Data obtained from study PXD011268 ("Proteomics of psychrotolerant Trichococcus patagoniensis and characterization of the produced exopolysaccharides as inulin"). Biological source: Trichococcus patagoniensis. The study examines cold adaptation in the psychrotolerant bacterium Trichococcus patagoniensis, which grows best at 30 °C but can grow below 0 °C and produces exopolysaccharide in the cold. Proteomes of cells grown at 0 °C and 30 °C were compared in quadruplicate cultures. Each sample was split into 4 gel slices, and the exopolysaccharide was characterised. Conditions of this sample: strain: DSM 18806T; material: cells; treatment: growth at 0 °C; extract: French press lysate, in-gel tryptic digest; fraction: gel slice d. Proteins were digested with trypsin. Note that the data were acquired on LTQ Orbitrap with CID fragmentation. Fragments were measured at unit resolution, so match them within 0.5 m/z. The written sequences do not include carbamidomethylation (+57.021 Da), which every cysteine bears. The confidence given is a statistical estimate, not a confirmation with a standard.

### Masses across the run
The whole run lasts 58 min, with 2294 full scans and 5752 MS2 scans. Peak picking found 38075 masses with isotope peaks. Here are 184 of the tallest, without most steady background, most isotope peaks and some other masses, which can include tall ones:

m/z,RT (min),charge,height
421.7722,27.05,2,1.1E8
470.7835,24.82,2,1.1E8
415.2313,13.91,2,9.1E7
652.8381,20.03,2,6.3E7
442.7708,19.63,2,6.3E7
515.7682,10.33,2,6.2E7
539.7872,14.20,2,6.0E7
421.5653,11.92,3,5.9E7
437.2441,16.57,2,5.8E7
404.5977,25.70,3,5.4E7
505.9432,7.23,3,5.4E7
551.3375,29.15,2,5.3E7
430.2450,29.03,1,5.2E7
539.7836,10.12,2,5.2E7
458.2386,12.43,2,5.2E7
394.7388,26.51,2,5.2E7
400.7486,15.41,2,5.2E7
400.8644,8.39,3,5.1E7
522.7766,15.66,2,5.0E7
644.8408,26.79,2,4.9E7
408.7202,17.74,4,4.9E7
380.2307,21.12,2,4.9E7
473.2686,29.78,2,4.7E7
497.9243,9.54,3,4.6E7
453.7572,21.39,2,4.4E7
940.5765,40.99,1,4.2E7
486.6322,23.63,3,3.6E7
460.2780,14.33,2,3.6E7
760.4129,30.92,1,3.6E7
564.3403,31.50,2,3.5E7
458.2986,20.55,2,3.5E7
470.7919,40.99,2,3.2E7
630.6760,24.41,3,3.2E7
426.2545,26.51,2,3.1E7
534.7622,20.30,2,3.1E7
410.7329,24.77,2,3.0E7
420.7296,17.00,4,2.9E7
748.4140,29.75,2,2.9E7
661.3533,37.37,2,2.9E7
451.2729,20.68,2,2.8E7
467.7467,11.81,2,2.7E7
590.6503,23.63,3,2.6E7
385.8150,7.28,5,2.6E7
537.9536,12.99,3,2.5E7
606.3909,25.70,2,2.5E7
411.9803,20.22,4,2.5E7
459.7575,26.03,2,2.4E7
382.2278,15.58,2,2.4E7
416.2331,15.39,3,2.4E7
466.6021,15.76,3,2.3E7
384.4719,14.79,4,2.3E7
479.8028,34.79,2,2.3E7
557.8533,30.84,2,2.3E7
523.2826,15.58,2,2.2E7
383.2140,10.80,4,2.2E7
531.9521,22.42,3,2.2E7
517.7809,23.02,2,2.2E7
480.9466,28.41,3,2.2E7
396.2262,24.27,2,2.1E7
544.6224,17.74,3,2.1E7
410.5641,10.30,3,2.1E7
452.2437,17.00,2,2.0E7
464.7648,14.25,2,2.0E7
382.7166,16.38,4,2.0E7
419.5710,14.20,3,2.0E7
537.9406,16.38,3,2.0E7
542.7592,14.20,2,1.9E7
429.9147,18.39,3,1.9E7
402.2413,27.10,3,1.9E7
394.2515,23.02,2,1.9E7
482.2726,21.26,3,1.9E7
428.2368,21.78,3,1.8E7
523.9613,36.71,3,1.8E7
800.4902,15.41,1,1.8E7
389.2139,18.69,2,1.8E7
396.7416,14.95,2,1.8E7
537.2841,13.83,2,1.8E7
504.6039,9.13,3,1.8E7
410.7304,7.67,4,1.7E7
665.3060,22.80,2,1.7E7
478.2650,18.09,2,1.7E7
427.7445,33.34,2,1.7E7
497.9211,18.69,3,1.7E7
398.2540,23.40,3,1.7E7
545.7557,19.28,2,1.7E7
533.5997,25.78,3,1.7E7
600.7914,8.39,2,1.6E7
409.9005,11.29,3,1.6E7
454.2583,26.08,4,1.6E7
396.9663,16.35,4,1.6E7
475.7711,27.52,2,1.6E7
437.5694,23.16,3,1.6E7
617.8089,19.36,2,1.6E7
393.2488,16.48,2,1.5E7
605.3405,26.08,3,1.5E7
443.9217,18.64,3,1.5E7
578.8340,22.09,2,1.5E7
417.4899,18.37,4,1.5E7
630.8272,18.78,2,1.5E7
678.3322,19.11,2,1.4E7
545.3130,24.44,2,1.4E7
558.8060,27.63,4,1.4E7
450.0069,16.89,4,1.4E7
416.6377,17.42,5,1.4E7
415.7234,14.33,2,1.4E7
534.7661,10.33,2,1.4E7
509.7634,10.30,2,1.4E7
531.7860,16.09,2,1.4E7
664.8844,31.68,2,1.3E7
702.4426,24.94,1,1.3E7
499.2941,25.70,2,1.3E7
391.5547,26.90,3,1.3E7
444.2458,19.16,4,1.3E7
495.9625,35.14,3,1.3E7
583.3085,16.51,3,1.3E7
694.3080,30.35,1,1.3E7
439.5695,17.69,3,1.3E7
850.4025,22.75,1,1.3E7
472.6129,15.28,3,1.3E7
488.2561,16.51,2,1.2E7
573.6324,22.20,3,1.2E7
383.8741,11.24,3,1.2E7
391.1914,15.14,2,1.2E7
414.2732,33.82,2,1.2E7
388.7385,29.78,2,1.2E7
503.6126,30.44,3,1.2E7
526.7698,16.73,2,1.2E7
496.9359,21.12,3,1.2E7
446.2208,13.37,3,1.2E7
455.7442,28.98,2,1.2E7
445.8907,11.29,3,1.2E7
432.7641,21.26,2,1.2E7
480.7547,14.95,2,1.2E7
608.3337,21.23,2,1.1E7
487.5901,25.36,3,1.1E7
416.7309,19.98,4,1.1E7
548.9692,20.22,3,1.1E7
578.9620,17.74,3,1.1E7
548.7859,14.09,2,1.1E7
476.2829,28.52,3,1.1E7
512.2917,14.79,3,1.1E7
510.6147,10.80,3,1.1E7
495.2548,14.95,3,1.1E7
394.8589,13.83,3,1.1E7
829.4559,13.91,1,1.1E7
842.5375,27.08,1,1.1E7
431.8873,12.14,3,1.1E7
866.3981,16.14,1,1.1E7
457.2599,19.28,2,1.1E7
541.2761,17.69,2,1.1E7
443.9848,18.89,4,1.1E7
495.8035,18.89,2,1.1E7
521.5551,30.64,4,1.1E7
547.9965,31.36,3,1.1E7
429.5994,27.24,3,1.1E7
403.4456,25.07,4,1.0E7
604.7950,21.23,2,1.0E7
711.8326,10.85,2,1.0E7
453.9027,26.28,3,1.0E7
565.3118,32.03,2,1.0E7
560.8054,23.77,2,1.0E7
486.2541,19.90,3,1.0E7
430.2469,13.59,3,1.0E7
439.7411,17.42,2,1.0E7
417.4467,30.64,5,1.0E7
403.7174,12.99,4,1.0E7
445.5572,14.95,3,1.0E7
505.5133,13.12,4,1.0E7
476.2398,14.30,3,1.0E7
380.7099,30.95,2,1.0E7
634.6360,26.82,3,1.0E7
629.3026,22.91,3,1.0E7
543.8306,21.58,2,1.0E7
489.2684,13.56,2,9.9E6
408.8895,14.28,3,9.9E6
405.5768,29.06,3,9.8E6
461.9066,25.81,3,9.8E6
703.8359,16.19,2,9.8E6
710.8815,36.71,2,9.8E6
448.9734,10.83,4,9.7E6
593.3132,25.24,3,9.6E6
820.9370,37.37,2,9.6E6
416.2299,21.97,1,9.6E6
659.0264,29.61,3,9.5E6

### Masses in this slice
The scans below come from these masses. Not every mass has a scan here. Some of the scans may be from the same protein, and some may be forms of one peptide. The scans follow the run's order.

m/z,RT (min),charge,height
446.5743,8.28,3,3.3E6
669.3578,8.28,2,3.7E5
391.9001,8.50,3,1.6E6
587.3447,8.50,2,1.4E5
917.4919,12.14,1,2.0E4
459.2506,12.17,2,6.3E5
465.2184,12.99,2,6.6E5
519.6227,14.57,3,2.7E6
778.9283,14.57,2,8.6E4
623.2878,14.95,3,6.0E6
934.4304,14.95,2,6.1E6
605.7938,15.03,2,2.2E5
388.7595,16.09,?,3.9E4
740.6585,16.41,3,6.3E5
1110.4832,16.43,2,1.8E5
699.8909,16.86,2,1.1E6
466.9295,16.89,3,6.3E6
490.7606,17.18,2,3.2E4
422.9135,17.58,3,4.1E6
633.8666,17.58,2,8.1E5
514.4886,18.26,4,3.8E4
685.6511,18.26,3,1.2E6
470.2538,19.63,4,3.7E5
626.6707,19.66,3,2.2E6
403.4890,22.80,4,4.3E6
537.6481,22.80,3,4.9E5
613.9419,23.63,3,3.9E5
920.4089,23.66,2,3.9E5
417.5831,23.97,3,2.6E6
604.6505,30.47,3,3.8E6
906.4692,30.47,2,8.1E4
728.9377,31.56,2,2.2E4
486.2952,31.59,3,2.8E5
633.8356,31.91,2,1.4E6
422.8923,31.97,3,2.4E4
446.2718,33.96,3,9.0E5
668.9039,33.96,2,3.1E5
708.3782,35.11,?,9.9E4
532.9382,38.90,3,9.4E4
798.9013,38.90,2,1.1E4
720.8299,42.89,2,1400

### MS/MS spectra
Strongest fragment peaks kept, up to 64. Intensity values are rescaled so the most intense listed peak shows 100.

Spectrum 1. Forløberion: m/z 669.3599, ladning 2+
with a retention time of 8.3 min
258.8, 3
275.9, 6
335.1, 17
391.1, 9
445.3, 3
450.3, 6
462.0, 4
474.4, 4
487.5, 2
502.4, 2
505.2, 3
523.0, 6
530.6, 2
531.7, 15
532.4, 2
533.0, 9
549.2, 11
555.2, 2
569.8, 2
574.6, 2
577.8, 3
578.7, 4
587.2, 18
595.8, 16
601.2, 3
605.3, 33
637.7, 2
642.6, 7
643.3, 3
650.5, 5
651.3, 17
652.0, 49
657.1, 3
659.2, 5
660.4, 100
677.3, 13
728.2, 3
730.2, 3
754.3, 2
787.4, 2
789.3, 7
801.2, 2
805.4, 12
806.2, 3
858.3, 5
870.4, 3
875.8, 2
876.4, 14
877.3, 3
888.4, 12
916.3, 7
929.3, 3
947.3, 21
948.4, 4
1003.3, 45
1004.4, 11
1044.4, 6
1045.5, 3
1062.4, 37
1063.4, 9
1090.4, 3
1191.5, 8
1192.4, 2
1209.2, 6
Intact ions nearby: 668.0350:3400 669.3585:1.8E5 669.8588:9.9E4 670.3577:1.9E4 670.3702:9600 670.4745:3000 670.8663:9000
Assignments:
335.1 → y3
549.2 → y5
677.3 → y6
805.4 → y7
876.4 → y8
947.3 → y9
1062.4 → y10
531.7 → y10^2+
595.8 → y11^2+
275.9 → b2
391.1 → b3
462.0 → b4
533.0 → b5
789.3 → b7
888.4 → b8
1003.3 → b9
1090.4 → b10
1191.5 → b11
659.2 → y6-18
787.4 → y7-18
858.3 → y8-18
1044.4 → y10-18
643.3 → b6-18
870.4 → b8-18
505.2 → a5
660.4 → p-18^2+
806.2 → y7 isotope
877.3 → y8 isotope
948.4 → y9 isotope
1004.4 → b9 isotope
1063.4 → y10 isotope
1192.4 → b11 isotope
Putative peptide: FQDAAKKVDSTK [99%]
Protein: Large ribosomal subunit protein uL1 (rplA, A0A2T5IJB3)

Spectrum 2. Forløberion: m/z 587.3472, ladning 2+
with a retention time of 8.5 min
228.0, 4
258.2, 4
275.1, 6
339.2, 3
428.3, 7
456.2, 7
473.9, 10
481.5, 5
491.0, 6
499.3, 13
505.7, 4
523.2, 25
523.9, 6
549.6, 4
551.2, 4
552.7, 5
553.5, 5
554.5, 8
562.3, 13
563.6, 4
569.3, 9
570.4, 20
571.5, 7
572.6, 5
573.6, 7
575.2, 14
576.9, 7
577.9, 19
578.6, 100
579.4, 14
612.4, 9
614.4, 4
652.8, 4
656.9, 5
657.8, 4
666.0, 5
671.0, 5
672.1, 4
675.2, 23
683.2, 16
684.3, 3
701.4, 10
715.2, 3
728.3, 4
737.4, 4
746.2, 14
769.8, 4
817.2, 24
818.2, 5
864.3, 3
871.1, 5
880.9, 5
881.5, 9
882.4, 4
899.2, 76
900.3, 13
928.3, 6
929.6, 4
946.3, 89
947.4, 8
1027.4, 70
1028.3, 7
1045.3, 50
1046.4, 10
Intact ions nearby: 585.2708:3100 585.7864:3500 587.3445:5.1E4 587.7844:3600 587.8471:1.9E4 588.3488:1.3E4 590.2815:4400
Assignments:
275.1 → y2
491.0 → y4
562.3 → y5
675.2 → y6
746.2 → y7
817.2 → y8
946.3 → y9
473.9 → y9^2+
1045.3 → y10
523.2 → y10^2+
228.0 → b2
683.2 → b7
899.2 → b9
1027.4 → b10
928.3 → y9-18
684.3 → b7 isotope
818.2 → y8 isotope
900.3 → b9 isotope
947.4 → y9 isotope
1046.4 → y10 isotope
Putative peptide: KVEAALASEKK [99%]
Protein: Small ribosomal subunit protein uS19 (rpsS, A0A2T5IP91)

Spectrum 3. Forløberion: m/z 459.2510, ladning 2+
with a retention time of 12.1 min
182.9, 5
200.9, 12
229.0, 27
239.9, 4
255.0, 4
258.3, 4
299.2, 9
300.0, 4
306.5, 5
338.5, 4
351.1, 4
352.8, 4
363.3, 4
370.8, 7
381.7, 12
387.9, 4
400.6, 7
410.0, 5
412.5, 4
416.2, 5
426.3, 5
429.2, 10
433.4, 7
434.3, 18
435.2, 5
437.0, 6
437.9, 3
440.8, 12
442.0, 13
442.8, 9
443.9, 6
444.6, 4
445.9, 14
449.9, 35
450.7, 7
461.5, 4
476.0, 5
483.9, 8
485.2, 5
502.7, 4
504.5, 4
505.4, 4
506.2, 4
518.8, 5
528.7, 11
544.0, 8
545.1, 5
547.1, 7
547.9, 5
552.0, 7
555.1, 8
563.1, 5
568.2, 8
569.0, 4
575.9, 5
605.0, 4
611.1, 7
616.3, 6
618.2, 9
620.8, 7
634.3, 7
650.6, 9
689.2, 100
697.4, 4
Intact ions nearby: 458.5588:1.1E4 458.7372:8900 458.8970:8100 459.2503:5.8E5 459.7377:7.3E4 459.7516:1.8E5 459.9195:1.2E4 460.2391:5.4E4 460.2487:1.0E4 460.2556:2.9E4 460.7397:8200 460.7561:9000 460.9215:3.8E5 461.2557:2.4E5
Assignments:
547.1 → y5
618.2 → y6
689.2 → y7
229.0 → b2
555.1 → b6
200.9 → a2
449.9 → p-18^2+
Putative peptide: VEAALASEK [99%]
Protein: Small ribosomal subunit protein uS19 (rpsS, A0A2T5IP91)

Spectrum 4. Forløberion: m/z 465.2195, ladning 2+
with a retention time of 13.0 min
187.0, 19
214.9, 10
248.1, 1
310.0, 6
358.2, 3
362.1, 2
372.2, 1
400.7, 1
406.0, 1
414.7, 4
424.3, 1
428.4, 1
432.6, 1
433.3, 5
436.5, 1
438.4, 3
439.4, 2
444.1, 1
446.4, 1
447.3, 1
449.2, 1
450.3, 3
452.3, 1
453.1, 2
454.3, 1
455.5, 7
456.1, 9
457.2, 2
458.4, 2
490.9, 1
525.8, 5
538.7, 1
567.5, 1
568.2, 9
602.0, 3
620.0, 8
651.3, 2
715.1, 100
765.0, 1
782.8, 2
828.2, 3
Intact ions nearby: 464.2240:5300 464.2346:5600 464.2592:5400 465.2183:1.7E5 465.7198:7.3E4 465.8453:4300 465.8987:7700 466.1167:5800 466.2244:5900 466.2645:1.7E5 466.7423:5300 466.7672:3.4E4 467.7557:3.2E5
Assignments:
310.0 → y2
568.2 → y4
715.1 → y5
358.2 → y5^2+
828.2 → y6
414.7 → y6^2+
214.9 → b2
620.0 → b5
602.0 → b5-18
187.0 → a2
456.1 → p-18^2+
Putative peptide: TLM[+15.9949]EEYK [99%]
Protein: Nucleotide-binding universal stress UspA family protein (C8U37_101166, A0A2T5IR85)

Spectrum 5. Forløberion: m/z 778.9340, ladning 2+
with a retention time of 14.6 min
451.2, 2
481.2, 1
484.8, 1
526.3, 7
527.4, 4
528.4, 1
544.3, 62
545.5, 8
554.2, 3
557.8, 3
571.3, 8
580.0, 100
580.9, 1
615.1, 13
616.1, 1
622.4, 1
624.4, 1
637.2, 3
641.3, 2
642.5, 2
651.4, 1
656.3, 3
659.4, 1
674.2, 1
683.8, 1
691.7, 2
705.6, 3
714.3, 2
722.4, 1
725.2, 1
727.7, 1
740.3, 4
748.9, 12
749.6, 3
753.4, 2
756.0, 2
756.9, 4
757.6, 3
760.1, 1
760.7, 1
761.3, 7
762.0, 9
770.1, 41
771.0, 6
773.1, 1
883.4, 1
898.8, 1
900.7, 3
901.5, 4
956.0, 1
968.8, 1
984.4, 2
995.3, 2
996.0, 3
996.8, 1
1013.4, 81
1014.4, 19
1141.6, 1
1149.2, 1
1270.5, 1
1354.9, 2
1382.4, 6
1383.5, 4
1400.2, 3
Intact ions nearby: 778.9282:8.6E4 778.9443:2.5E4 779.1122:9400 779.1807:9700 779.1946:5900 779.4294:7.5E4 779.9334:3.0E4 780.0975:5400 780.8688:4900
Assignments:
544.3 → y4
901.5 → y7
580.0 → y9^2+
637.2 → y10^2+
656.3 → b6
1013.4 → b9
526.3 → y4-18
641.3 → y5-18
995.3 → b9-18
571.3 → b10^2+ or y9-18^2+
770.1 → p-18^2+
545.5 → y4 isotope
1014.4 → b9 isotope
Putative peptide: LGIDTRKNDQQIR [99%]
Protein: Large ribosomal subunit protein uL1 (rplA, A0A2T5IJB3)

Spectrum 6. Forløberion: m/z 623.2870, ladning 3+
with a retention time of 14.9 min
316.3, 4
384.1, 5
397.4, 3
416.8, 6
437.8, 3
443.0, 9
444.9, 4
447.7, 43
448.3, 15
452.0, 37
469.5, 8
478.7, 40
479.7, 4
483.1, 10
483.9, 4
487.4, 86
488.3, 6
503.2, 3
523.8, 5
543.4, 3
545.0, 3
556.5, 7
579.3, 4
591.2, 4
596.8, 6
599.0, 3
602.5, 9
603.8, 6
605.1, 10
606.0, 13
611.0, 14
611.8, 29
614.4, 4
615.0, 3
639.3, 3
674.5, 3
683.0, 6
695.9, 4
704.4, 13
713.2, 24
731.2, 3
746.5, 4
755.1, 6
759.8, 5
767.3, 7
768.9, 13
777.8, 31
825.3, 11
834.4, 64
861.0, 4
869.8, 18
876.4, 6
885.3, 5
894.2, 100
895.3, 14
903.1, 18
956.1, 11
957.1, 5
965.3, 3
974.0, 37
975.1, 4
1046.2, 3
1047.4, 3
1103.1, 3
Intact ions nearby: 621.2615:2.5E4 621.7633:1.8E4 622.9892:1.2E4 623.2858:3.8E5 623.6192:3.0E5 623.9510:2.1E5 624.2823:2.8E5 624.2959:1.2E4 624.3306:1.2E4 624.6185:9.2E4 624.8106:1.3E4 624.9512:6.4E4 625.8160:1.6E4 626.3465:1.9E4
Assignments:
894.2 → y9
447.7 → y9^2+
965.3 → y10
483.1 → y10^2+
755.1 → y16^2+
869.8 → y19^2+
903.1 → b10
452.0 → b10^2+
974.0 → b11
487.4 → b11^2+
443.0 → b10-18^2+
956.1 → b11-18
478.7 → b11-18^2+
606.0 → b14-18^2+
895.3 → y9 isotope
957.1 → b11-18 isotope
975.1 → b11 isotope
Putative peptide: ETGAGSSNQAAPSANFGSSK [90%]
Protein: Single-stranded DNA-binding protein (C8U37_11359, A0A2T5IIM9)

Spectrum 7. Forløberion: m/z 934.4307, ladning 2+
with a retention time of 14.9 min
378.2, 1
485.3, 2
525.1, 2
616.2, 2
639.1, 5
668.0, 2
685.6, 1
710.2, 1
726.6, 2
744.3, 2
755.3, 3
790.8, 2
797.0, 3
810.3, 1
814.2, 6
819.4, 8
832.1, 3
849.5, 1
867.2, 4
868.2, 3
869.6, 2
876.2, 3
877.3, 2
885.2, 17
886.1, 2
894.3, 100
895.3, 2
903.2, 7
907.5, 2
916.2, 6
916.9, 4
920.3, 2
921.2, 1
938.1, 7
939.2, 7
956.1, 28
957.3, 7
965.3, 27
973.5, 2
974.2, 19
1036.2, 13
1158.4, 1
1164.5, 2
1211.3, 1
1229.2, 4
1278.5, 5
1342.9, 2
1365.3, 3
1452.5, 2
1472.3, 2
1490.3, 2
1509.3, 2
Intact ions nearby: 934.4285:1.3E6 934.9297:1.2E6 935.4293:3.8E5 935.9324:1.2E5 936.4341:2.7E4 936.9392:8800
The same neutral mass as scan 6, in a different charge state and at about the same time. The peaks in common include scan 6's b10, b11, y9, y10 and y16^2+.
Assignments:
525.1 → y5
639.1 → y6
710.2 → y7
797.0 → y8
894.3 → y9
965.3 → y10
1036.2 → y11
1164.5 → y12
1278.5 → y13
1365.3 → y14
1452.5 → y15
1509.3 → y16
755.3 → y16^2+
819.4 → y18^2+
832.1 → b9
903.2 → b10
974.2 → b11
1229.2 → b14
1490.3 → b16
876.2 → y9-18
814.2 → b9-18
885.2 → b10-18
956.1 → b11-18
895.3 → y9 isotope
Putative peptide: ETGAGSSNQAAPSANFGSSK [99%]
Protein: Single-stranded DNA-binding protein (C8U37_11359, A0A2T5IIM9)

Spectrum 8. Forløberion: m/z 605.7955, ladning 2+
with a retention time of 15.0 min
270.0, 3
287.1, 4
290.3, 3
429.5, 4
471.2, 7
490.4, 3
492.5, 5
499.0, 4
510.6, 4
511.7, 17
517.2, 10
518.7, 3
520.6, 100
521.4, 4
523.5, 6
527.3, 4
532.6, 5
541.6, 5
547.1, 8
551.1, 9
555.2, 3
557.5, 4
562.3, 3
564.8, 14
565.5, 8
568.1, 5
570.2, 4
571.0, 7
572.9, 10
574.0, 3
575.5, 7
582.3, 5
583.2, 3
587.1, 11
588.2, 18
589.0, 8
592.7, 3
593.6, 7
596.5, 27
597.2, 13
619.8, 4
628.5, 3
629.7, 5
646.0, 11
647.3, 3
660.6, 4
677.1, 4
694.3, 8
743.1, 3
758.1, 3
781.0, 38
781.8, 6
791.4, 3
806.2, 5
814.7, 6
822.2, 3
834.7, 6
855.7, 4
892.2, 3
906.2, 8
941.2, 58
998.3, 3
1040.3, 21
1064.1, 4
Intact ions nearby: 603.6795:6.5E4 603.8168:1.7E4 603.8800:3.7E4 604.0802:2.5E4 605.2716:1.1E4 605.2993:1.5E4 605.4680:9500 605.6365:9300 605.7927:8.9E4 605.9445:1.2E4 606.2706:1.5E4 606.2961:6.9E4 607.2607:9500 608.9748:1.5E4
Assignments:
781.0 → y7
941.2 → y8
1040.3 → y9
520.6 → y9^2+
270.0 → b3
517.2 → b5
646.0 → b6
743.1 → b7
906.2 → b8
547.1 → y5-18
511.7 → y9-18^2+
499.0 → b5-18
596.5 → p-18^2+
781.8 → y7 isotope
Putative peptide: AVVCSEPYSAK [99%]
Protein: Ribose-5-phosphate isomerase (C8U37_11645, A0A2T5IFT4)

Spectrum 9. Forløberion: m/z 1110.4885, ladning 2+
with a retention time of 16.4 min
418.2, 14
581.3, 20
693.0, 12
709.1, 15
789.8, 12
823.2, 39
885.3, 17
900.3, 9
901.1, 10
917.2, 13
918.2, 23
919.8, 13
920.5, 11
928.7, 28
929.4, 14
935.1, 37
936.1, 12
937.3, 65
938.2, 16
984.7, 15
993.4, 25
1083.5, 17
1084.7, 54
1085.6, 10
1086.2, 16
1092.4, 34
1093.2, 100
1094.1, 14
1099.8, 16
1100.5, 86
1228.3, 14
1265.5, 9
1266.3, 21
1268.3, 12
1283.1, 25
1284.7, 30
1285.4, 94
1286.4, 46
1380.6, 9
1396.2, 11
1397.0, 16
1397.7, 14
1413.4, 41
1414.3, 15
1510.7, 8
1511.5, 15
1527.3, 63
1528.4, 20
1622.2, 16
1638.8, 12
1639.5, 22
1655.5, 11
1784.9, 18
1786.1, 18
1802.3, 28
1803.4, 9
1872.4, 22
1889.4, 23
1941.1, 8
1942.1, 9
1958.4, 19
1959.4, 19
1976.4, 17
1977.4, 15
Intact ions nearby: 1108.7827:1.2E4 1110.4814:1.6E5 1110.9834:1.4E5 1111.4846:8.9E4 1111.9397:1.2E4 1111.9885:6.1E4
Assignments:
418.2 → y4
581.3 → y5
709.1 → y6
823.2 → y7
937.3 → y8
1100.5 → y9
1228.3 → y10
1285.4 → y11
1413.4 → y12
1527.3 → y13
1655.5 → y14
885.3 → y15^2+
928.7 → y16^2+
993.4 → y17^2+
693.0 → b6
935.1 → b8
1511.5 → b13
1639.5 → b14
1889.4 → b16
1976.4 → b17
1268.3 → y11-17
917.2 → b8-18
918.2 → b8-17
1266.3 → b11-17
1872.4 → b16-17
936.1 → b8 isotope
938.2 → y8 isotope
1286.4 → y11 isotope
1414.3 → y12 isotope
1528.4 → y13 isotope
1977.4 → b17 isotope
Putative peptide: SFESNQNQGQYNNQYSSPK [99%]
Protein: Single-stranded DNA-binding protein (C8U37_11359, A0A2T5IIM9)

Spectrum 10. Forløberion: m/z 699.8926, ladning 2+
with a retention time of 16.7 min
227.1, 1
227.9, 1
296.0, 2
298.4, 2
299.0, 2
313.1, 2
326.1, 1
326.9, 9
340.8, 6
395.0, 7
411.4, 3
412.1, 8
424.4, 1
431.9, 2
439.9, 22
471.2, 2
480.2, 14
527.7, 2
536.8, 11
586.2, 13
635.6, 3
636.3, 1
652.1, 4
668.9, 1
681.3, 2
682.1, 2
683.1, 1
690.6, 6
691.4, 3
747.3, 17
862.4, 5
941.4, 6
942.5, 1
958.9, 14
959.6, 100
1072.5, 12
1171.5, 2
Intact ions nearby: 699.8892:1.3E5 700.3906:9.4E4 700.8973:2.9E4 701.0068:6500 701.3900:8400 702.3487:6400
Assignments:
747.3 → y7
862.4 → y8
431.9 → y8^2+
959.6 → y9
480.2 → y9^2+
1072.5 → y10
536.8 → y10^2+
1171.5 → y11
586.2 → y11^2+
326.9 → b4
439.9 → b5
652.1 → b7
941.4 → y9-18
471.2 → y9-18^2+
299.0 → a4
412.1 → a5
681.3 → a8
Putative peptide: GAVVLPN[+0.9840]GTGKTQR [98%]
Protein: Large ribosomal subunit protein uL1 (rplA, A0A2T5IJB3)

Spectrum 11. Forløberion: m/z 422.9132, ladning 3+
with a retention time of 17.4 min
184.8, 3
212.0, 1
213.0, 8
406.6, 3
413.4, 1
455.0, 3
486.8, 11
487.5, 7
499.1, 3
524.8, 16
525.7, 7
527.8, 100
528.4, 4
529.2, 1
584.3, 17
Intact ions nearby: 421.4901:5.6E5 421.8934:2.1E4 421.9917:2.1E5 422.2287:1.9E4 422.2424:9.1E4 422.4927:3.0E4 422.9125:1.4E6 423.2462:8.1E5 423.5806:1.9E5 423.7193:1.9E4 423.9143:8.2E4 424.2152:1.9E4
Assignments:
527.8 → y10^2+
213.0 → b2
584.3 → y11^2+ or y5-18
Putative peptide: VLGPKGLM[+15.9949]PNPK [90%]
Protein: Large ribosomal subunit protein uL1 (rplA, A0A2T5IJB3)

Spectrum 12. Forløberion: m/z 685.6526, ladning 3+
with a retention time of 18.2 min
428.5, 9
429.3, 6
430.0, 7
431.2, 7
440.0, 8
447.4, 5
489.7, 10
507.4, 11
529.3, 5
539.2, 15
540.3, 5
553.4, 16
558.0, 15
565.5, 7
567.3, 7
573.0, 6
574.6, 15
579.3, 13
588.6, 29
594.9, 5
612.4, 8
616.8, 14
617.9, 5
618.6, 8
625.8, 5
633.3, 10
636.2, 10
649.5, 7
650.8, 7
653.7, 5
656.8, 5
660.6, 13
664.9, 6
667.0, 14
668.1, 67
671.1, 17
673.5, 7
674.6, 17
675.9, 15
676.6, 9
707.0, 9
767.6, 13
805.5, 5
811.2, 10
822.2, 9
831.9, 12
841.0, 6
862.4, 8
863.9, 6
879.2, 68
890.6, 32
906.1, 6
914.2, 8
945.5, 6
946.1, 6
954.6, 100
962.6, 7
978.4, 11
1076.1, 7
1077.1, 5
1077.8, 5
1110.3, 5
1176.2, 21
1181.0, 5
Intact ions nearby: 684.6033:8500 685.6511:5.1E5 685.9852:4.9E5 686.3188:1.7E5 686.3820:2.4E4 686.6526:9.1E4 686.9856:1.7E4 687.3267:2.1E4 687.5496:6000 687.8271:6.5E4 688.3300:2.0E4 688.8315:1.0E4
Assignments:
636.2 → y5
707.0 → y6
822.2 → y7
879.2 → y8
978.4 → y9
489.7 → y9^2+
863.9 → y17^2+
671.1 → b7
914.2 → b10
539.2 → b11^2+
1176.2 → b12
588.6 → b12^2+
674.6 → b14^2+
767.6 → b16^2+
890.6 → b18^2+
954.6 → b19^2+
Putative peptide: AKEAEAAGADYVGDADM[+15.9949]VQK [99%]
Protein: Large ribosomal subunit protein uL1 (rplA, A0A2T5IJB3)

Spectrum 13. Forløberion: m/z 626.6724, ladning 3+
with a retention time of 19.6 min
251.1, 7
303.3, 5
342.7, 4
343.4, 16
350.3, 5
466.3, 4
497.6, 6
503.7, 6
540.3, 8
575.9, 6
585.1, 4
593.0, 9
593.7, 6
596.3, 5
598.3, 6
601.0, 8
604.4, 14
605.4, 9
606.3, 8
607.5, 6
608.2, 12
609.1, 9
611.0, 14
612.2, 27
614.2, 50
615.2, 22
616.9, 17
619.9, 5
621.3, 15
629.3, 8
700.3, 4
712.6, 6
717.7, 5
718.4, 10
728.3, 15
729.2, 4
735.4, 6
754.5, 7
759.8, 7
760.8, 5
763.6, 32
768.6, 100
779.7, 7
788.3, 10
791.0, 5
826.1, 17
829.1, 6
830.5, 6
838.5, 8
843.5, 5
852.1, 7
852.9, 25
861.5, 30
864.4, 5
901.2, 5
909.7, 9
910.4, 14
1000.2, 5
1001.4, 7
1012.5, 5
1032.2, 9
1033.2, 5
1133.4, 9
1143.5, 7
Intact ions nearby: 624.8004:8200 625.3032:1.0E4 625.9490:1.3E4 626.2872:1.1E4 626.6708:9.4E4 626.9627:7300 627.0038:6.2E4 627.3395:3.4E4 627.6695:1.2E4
Assignments:
303.3 → y2
735.4 → y5
575.9 → y10^2+
768.6 → y14^2+
826.1 → y15^2+
861.5 → y16^2+
343.4 → b3
629.3 → b6
728.3 → b7
1143.5 → b12
788.3 → b15^2+
604.4 → y4-18
718.4 → y5-17
830.5 → y6-18
612.2 → b6-17
1012.5 → b11-18
729.2 → b7 isotope
Putative peptide: RADGQTVTGGSILYRQR [99%]
Protein: Large ribosomal subunit protein bL27 (rpmA, A0A2T5IR69)

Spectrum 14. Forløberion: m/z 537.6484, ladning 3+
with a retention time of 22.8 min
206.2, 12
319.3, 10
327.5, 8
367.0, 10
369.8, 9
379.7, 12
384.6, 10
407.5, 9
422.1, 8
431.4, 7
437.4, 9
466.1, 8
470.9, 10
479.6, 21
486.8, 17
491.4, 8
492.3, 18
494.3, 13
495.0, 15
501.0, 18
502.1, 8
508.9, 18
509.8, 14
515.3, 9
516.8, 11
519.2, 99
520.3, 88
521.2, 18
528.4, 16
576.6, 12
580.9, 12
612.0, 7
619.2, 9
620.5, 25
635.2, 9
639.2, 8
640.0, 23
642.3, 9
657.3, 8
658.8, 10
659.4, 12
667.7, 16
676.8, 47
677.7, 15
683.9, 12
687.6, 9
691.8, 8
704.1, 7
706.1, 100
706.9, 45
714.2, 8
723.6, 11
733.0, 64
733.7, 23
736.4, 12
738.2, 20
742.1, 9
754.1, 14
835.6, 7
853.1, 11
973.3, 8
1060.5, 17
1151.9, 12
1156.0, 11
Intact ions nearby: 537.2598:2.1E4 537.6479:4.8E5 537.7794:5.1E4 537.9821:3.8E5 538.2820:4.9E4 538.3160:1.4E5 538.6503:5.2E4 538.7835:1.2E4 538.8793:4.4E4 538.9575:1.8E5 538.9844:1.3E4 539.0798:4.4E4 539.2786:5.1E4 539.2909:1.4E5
Assignments:
639.2 → y5
501.0 → y8^2+
642.3 → y11^2+
706.1 → y12^2+
508.9 → y13^3+
379.7 → b7^2+
486.8 → b9^2+
676.8 → b12^2+
733.0 → b13^2+
736.4 → y6-18
835.6 → y7-18
Putative peptide: SLKKGPFVDEHLIK [99%]
Protein: Small ribosomal subunit protein uS19 (rpsS, A0A2T5IP91)

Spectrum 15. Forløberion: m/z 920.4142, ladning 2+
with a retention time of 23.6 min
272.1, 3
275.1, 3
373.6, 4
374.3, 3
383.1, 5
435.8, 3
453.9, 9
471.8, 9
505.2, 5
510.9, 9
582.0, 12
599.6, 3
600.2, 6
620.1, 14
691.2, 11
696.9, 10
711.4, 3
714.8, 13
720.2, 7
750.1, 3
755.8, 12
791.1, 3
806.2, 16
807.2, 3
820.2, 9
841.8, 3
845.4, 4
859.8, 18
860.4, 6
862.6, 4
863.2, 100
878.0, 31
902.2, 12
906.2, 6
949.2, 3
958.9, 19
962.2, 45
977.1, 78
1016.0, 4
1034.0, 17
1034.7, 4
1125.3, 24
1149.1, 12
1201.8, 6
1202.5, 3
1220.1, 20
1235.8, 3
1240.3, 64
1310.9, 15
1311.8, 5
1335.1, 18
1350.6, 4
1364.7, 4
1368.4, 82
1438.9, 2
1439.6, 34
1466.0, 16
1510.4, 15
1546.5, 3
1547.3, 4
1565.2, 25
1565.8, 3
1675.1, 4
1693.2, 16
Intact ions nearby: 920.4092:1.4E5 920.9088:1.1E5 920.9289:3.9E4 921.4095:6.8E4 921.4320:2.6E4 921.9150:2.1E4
Assignments:
275.1 → y2
505.2 → y4
620.1 → y5
691.2 → y6
806.2 → y7
863.2 → y8
962.2 → y9
1125.3 → y10
1240.3 → y11
1368.4 → y13
1439.6 → y14
720.2 → y14^2+
1510.4 → y15
755.8 → y15^2+
820.2 → y16^2+
471.8 → b5
878.0 → b9
977.1 → b10
1034.0 → b11
1149.1 → b12
1220.1 → b13
1335.1 → b14
1565.2 → b16
1693.2 → b17
453.9 → b5-18
510.9 → b6-18
582.0 → b7-18
696.9 → b8-18
1016.0 → b11-18
1547.3 → b16-18
949.2 → a10
807.2 → y7 isotope
Putative peptide: EAEAAGADYVGDADMVQK [99%]
Protein: Large ribosomal subunit protein uL1 (rplA, A0A2T5IJB3)

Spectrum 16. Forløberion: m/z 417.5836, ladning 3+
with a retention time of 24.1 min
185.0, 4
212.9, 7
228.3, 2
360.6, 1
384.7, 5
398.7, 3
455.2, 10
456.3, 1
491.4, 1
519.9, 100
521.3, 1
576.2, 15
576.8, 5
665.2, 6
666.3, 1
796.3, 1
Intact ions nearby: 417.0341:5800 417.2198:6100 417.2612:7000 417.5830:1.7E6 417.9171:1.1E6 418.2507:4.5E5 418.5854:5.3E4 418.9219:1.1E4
Assignments:
455.2 → y4
519.9 → y10^2+
576.2 → y11^2+
384.7 → y11^3+
212.9 → b2
665.2 → b7
796.3 → b8
398.7 → b8^2+
185.0 → a2
456.3 → y4 isotope
666.3 → b7 isotope
Putative peptide: VLGPKGLMPNPK [90%]
Protein: Large ribosomal subunit protein uL1 (rplA, A0A2T5IJB3)

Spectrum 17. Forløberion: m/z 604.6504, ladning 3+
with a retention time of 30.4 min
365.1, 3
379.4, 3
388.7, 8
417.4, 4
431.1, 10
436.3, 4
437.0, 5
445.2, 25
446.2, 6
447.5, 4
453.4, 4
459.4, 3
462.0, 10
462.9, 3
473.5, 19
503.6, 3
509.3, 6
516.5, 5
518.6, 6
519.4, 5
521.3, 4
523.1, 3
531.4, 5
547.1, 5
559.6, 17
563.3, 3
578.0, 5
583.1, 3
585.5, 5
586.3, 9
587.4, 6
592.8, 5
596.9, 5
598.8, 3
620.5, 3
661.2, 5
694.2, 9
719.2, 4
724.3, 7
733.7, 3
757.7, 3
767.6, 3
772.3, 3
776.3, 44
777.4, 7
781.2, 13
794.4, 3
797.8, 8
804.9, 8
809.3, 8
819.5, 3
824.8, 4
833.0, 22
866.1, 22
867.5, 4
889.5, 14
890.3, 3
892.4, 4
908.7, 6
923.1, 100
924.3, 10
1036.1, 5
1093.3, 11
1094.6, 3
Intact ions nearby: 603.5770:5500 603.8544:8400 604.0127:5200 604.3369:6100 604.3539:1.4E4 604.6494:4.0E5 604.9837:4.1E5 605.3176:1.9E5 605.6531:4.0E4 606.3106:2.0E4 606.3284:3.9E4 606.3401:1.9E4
Assignments:
365.1 → y3
694.2 → y6
809.3 → y7
866.1 → y8
923.1 → y9
462.0 → y9^2+
1093.3 → y11
596.9 → y12^2+
781.2 → y16^2+
719.2 → b7
776.3 → b8
388.7 → b8^2+
889.5 → b9
445.2 → b9^2+
473.5 → b10^2+
559.6 → b12^2+
797.8 → b16^2+
777.4 → b8 isotope
890.3 → b9 isotope
Putative peptide: IHPGTNVGIGGDDTLFAK [99%]
Protein: Large ribosomal subunit protein bL27 (rpmA, A0A2T5IR69)

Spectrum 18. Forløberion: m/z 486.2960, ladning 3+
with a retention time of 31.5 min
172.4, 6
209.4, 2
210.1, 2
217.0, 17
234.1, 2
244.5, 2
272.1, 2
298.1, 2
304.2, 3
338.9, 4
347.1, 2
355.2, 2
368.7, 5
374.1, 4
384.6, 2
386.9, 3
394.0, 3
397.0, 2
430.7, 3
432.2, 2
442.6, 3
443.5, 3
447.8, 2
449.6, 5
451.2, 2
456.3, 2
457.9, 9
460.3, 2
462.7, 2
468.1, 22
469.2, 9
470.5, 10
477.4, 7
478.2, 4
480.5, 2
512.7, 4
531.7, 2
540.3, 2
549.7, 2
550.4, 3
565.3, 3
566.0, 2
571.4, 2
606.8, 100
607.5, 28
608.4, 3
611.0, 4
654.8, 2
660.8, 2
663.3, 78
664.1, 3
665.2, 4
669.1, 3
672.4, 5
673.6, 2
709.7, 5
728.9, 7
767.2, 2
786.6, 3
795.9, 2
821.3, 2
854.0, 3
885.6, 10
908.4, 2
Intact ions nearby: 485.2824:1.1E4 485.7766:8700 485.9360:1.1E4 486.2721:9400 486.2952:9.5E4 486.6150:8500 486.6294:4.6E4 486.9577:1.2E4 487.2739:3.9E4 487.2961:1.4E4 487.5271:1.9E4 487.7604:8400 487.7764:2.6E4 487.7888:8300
Assignments:
786.6 → y7
394.0 → y7^2+
885.6 → y8
443.5 → y8^2+
606.8 → y11^2+
663.3 → y12^2+
470.5 → b9^2+
217.0 → a2
Putative peptide: MINNVVLVGRLTK [90%]; alternatively MINNVVLVGRITK [5%]
I/L variants: identical fragment masses.
Protein: Single-stranded DNA-binding protein (C8U37_11359, A0A2T5IIM9)

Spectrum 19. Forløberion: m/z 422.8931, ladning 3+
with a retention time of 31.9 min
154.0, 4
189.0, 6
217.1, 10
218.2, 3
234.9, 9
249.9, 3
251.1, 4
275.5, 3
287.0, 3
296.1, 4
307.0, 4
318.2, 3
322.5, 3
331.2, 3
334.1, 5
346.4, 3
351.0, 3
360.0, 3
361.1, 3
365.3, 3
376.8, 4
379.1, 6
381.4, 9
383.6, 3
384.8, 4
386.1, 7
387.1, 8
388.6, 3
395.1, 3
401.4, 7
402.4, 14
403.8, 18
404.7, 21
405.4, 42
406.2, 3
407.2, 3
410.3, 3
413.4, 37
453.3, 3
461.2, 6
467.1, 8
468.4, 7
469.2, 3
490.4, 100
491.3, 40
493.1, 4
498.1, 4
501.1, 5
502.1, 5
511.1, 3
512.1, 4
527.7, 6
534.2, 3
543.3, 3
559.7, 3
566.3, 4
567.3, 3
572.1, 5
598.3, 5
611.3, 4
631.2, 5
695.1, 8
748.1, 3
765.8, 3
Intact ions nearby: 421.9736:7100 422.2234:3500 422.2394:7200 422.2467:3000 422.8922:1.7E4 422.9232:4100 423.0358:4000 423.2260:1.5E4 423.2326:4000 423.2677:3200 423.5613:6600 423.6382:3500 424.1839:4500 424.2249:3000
Assignments:
331.2 → y3
402.4 → y4
501.1 → y5
695.1 → b6
Putative peptide: SYSVEEAVALAK [90%]
Protein: Large ribosomal subunit protein uL1 (rplA, A0A2T5IJB3)

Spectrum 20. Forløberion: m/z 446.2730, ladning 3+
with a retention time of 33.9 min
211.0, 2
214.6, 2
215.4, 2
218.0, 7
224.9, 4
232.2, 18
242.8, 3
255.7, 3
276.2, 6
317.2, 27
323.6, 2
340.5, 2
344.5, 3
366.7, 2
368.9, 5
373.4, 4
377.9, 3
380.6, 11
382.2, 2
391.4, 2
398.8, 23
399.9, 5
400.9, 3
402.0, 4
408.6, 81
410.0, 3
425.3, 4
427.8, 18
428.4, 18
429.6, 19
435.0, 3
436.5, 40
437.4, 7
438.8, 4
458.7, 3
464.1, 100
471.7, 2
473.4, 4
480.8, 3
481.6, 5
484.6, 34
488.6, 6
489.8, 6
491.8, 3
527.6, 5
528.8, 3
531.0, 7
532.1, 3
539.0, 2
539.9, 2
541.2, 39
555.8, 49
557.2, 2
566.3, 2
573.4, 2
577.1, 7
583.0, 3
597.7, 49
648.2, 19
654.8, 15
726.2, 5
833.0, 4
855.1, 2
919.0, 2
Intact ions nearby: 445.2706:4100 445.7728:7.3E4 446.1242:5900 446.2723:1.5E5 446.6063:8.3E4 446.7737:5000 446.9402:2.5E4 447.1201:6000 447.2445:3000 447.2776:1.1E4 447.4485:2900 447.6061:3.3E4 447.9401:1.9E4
Assignments:
276.2 → y2
377.9 → y6^2+
428.4 → y7^2+
484.6 → y8^2+
541.2 → y9^2+
597.7 → y10^2+
Putative peptide: AAIIITHIIDTR [95%]
Protein: Nucleotide-binding universal stress UspA family protein (C8U37_101166, A0A2T5IR85)

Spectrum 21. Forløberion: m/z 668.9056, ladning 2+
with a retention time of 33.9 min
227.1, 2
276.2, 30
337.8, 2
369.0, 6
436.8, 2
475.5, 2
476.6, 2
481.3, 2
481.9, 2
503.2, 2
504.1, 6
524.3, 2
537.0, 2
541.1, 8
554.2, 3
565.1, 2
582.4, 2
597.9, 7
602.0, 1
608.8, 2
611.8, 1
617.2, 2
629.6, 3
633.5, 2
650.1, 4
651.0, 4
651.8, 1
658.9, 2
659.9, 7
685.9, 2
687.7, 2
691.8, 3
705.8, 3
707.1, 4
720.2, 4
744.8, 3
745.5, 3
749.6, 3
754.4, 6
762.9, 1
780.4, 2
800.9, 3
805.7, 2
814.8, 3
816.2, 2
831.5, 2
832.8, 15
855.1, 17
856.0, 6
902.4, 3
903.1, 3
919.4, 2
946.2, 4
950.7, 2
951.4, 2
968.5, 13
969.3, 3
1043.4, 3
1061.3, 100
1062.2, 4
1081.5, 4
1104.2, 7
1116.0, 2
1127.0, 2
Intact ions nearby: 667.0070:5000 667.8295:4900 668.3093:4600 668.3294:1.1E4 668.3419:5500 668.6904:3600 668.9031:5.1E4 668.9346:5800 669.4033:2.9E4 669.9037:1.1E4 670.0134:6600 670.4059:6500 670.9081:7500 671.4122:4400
Same neutral mass as scan 20, in a different charge state and at about the same time. The peaks in common include that scan's y2, y9^2+ and y10^2+.
Assignments:
276.2 → y2
504.1 → y4
754.4 → y6
855.1 → y7
968.5 → y8
1081.5 → y9
541.1 → y9^2+
597.9 → y10^2+
369.0 → b4
720.2 → b7
1061.3 → b10
565.1 → b6-18
1043.4 → b10-18
856.0 → y7 isotope
1062.2 → b10 isotope
Putative peptide: AAIIITHIIDTR [99%]
Protein: Nucleotide-binding universal stress UspA family protein (C8U37_101166, A0A2T5IR85)

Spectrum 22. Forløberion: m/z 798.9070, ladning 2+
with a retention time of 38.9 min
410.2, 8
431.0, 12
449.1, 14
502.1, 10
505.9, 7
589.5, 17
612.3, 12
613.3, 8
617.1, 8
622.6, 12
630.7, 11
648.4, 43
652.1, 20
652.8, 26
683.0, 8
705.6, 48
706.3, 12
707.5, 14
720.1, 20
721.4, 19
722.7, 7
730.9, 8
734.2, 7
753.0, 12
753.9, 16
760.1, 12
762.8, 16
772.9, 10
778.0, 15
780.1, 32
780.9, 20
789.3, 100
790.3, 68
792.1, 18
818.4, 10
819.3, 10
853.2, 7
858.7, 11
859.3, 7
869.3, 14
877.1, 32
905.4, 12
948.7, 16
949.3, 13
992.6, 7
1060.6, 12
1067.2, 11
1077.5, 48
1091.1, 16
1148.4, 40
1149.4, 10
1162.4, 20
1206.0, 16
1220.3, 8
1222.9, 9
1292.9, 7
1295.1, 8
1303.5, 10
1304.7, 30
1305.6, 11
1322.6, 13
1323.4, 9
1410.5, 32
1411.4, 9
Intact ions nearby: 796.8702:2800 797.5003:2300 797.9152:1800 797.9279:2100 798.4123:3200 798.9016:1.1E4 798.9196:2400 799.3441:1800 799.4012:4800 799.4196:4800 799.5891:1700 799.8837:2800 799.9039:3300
Assignments:
720.1 → y6
819.3 → y7
410.2 → y7^2+
1077.5 → y9
1148.4 → y10
648.4 → y11^2+
1410.5 → y12
705.6 → y12^2+
449.1 → b4
778.0 → b7
877.1 → b8
1322.6 → b12
431.0 → b4-18
760.1 → b7-18
859.3 → b8-18
502.1 → y4 or b5-18
1149.4 → y10 isotope
1323.4 → b12 isotope
1411.4 → y12 isotope
Putative peptide: SVDFAEEVMSQVKK [99%]
Protein: Elongation factor Ts (tsf, A0A2T5IK99)

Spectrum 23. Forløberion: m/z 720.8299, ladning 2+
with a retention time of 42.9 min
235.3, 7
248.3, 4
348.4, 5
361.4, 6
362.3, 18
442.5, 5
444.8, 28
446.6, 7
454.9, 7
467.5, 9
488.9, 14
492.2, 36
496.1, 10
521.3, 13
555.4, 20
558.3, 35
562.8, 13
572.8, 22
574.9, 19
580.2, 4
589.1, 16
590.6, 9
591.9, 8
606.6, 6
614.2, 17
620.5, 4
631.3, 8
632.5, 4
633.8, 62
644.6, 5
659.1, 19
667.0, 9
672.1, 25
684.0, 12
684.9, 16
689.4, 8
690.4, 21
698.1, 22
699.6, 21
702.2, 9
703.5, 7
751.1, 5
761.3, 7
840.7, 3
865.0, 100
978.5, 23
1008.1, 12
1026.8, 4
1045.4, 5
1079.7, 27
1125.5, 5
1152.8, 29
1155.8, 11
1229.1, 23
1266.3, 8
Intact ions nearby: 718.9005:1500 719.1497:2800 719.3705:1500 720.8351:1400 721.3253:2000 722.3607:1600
Assignments:
492.2 → y3
865.0 → y6
978.5 → y7
1125.5 → y8
690.4 → b6
1266.3 → b10
558.3 → b5-18
Putative peptide: EADFINCVMWR [99%]
Protein: Single-stranded DNA-binding protein (C8U37_11359, A0A2T5IIM9)

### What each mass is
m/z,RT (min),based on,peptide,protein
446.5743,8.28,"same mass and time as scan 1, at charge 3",FQDAAKKVDSTK,rplA
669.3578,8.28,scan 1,FQDAAKKVDSTK,rplA
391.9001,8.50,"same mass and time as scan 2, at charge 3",KVEAALASEKK,rpsS
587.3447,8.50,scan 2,KVEAALASEKK,rpsS
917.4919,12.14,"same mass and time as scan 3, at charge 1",VEAALASEK,rpsS
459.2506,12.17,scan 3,VEAALASEK,rpsS
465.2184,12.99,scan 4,TLM[+15.9949]EEYK,Nucleotide-binding universal stress UspA family protein (A0A2T5IR85)
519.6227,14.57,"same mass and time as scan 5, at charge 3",LGIDTRKNDQQIR,rplA
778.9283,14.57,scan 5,LGIDTRKNDQQIR,rplA
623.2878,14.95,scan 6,ETGAGSSNQAAPSANFGSSK,Single-stranded DNA-binding protein (A0A2T5IIM9)
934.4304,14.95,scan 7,ETGAGSSNQAAPSANFGSSK,Single-stranded DNA-binding protein (A0A2T5IIM9)
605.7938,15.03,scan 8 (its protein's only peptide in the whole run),AVVCSEPYSAK,Ribose-5-phosphate isomerase (A0A2T5IFT4) (rests on one peptide)
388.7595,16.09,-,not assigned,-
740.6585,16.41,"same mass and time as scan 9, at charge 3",SFESNQNQGQYNNQYSSPK,Single-stranded DNA-binding protein (A0A2T5IIM9)
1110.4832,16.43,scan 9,SFESNQNQGQYNNQYSSPK,Single-stranded DNA-binding protein (A0A2T5IIM9)
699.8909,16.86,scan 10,GAVVLPN[+0.9840]GTGKTQR,rplA
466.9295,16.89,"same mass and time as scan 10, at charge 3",GAVVLPN[+0.9840]GTGKTQR,rplA
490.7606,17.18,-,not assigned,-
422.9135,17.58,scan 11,VLGPKGLM[+15.9949]PNPK,rplA
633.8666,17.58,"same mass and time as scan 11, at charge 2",VLGPKGLM[+15.9949]PNPK,rplA
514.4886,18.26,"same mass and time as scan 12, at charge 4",AKEAEAAGADYVGDADM[+15.9949]VQK,rplA
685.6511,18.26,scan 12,AKEAEAAGADYVGDADM[+15.9949]VQK,rplA
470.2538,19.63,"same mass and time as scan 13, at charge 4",RADGQTVTGGSILYRQR,rpmA
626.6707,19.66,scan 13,RADGQTVTGGSILYRQR,rpmA
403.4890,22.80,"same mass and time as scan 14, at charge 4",SLKKGPFVDEHLIK,rpsS
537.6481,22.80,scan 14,SLKKGPFVDEHLIK,rpsS
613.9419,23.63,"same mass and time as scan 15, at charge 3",EAEAAGADYVGDADMVQK,rplA
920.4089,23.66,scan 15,EAEAAGADYVGDADMVQK,rplA
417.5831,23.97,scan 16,VLGPKGLMPNPK,rplA
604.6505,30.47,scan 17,IHPGTNVGIGGDDTLFAK,rpmA
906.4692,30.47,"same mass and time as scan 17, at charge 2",IHPGTNVGIGGDDTLFAK,rpmA
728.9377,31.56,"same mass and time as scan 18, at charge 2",MINNVVLVGRLTK,Single-stranded DNA-binding protein (A0A2T5IIM9)
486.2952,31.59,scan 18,MINNVVLVGRLTK,Single-stranded DNA-binding protein (A0A2T5IIM9)
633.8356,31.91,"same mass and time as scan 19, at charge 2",SYSVEEAVALAK,rplA
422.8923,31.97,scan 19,SYSVEEAVALAK,rplA
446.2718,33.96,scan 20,AAIIITHIIDTR,Nucleotide-binding universal stress UspA family protein (A0A2T5IR85)
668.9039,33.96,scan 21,AAIIITHIIDTR,Nucleotide-binding universal stress UspA family protein (A0A2T5IR85)
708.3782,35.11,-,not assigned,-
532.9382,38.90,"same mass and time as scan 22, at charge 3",SVDFAEEVMSQVKK,tsf
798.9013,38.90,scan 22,SVDFAEEVMSQVKK,tsf
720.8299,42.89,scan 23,EADFINCVMWR,Single-stranded DNA-binding protein (A0A2T5IIM9)

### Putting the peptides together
- Scans 1, 5, 10, 11, 12, 15, 16 and 19: 7 peptides of Large ribosomal subunit protein uL1 (rplA, A0A2T5IJB3). These scans cover residues 8-31, 48-74, 84-103 and 130-141 of its 229 residues.
- Scans 2, 3 and 14: 3 peptides of Small ribosomal subunit protein uS19 (rpsS, A0A2T5IP91). These scans cover residues 4-28 of its 93 residues.
- Scans 4, 20 and 21: 2 peptides of Nucleotide-binding universal stress UspA family protein (C8U37_101166, A0A2T5IR85). These scans cover residues 34-45 and 67-73 of its 155 residues.
- Scans 6, 7, 9, 18 and 23: 4 peptides of Single-stranded DNA-binding protein (C8U37_11359, A0A2T5IIM9). These scans cover residues 1-13, 45-55 and 115-153 of its 183 residues.
- Scans 13 and 17: 2 peptides of Large ribosomal subunit protein bL27 (rpmA, A0A2T5IR69). These scans cover residues 33-49 and 53-70 of its 94 residues.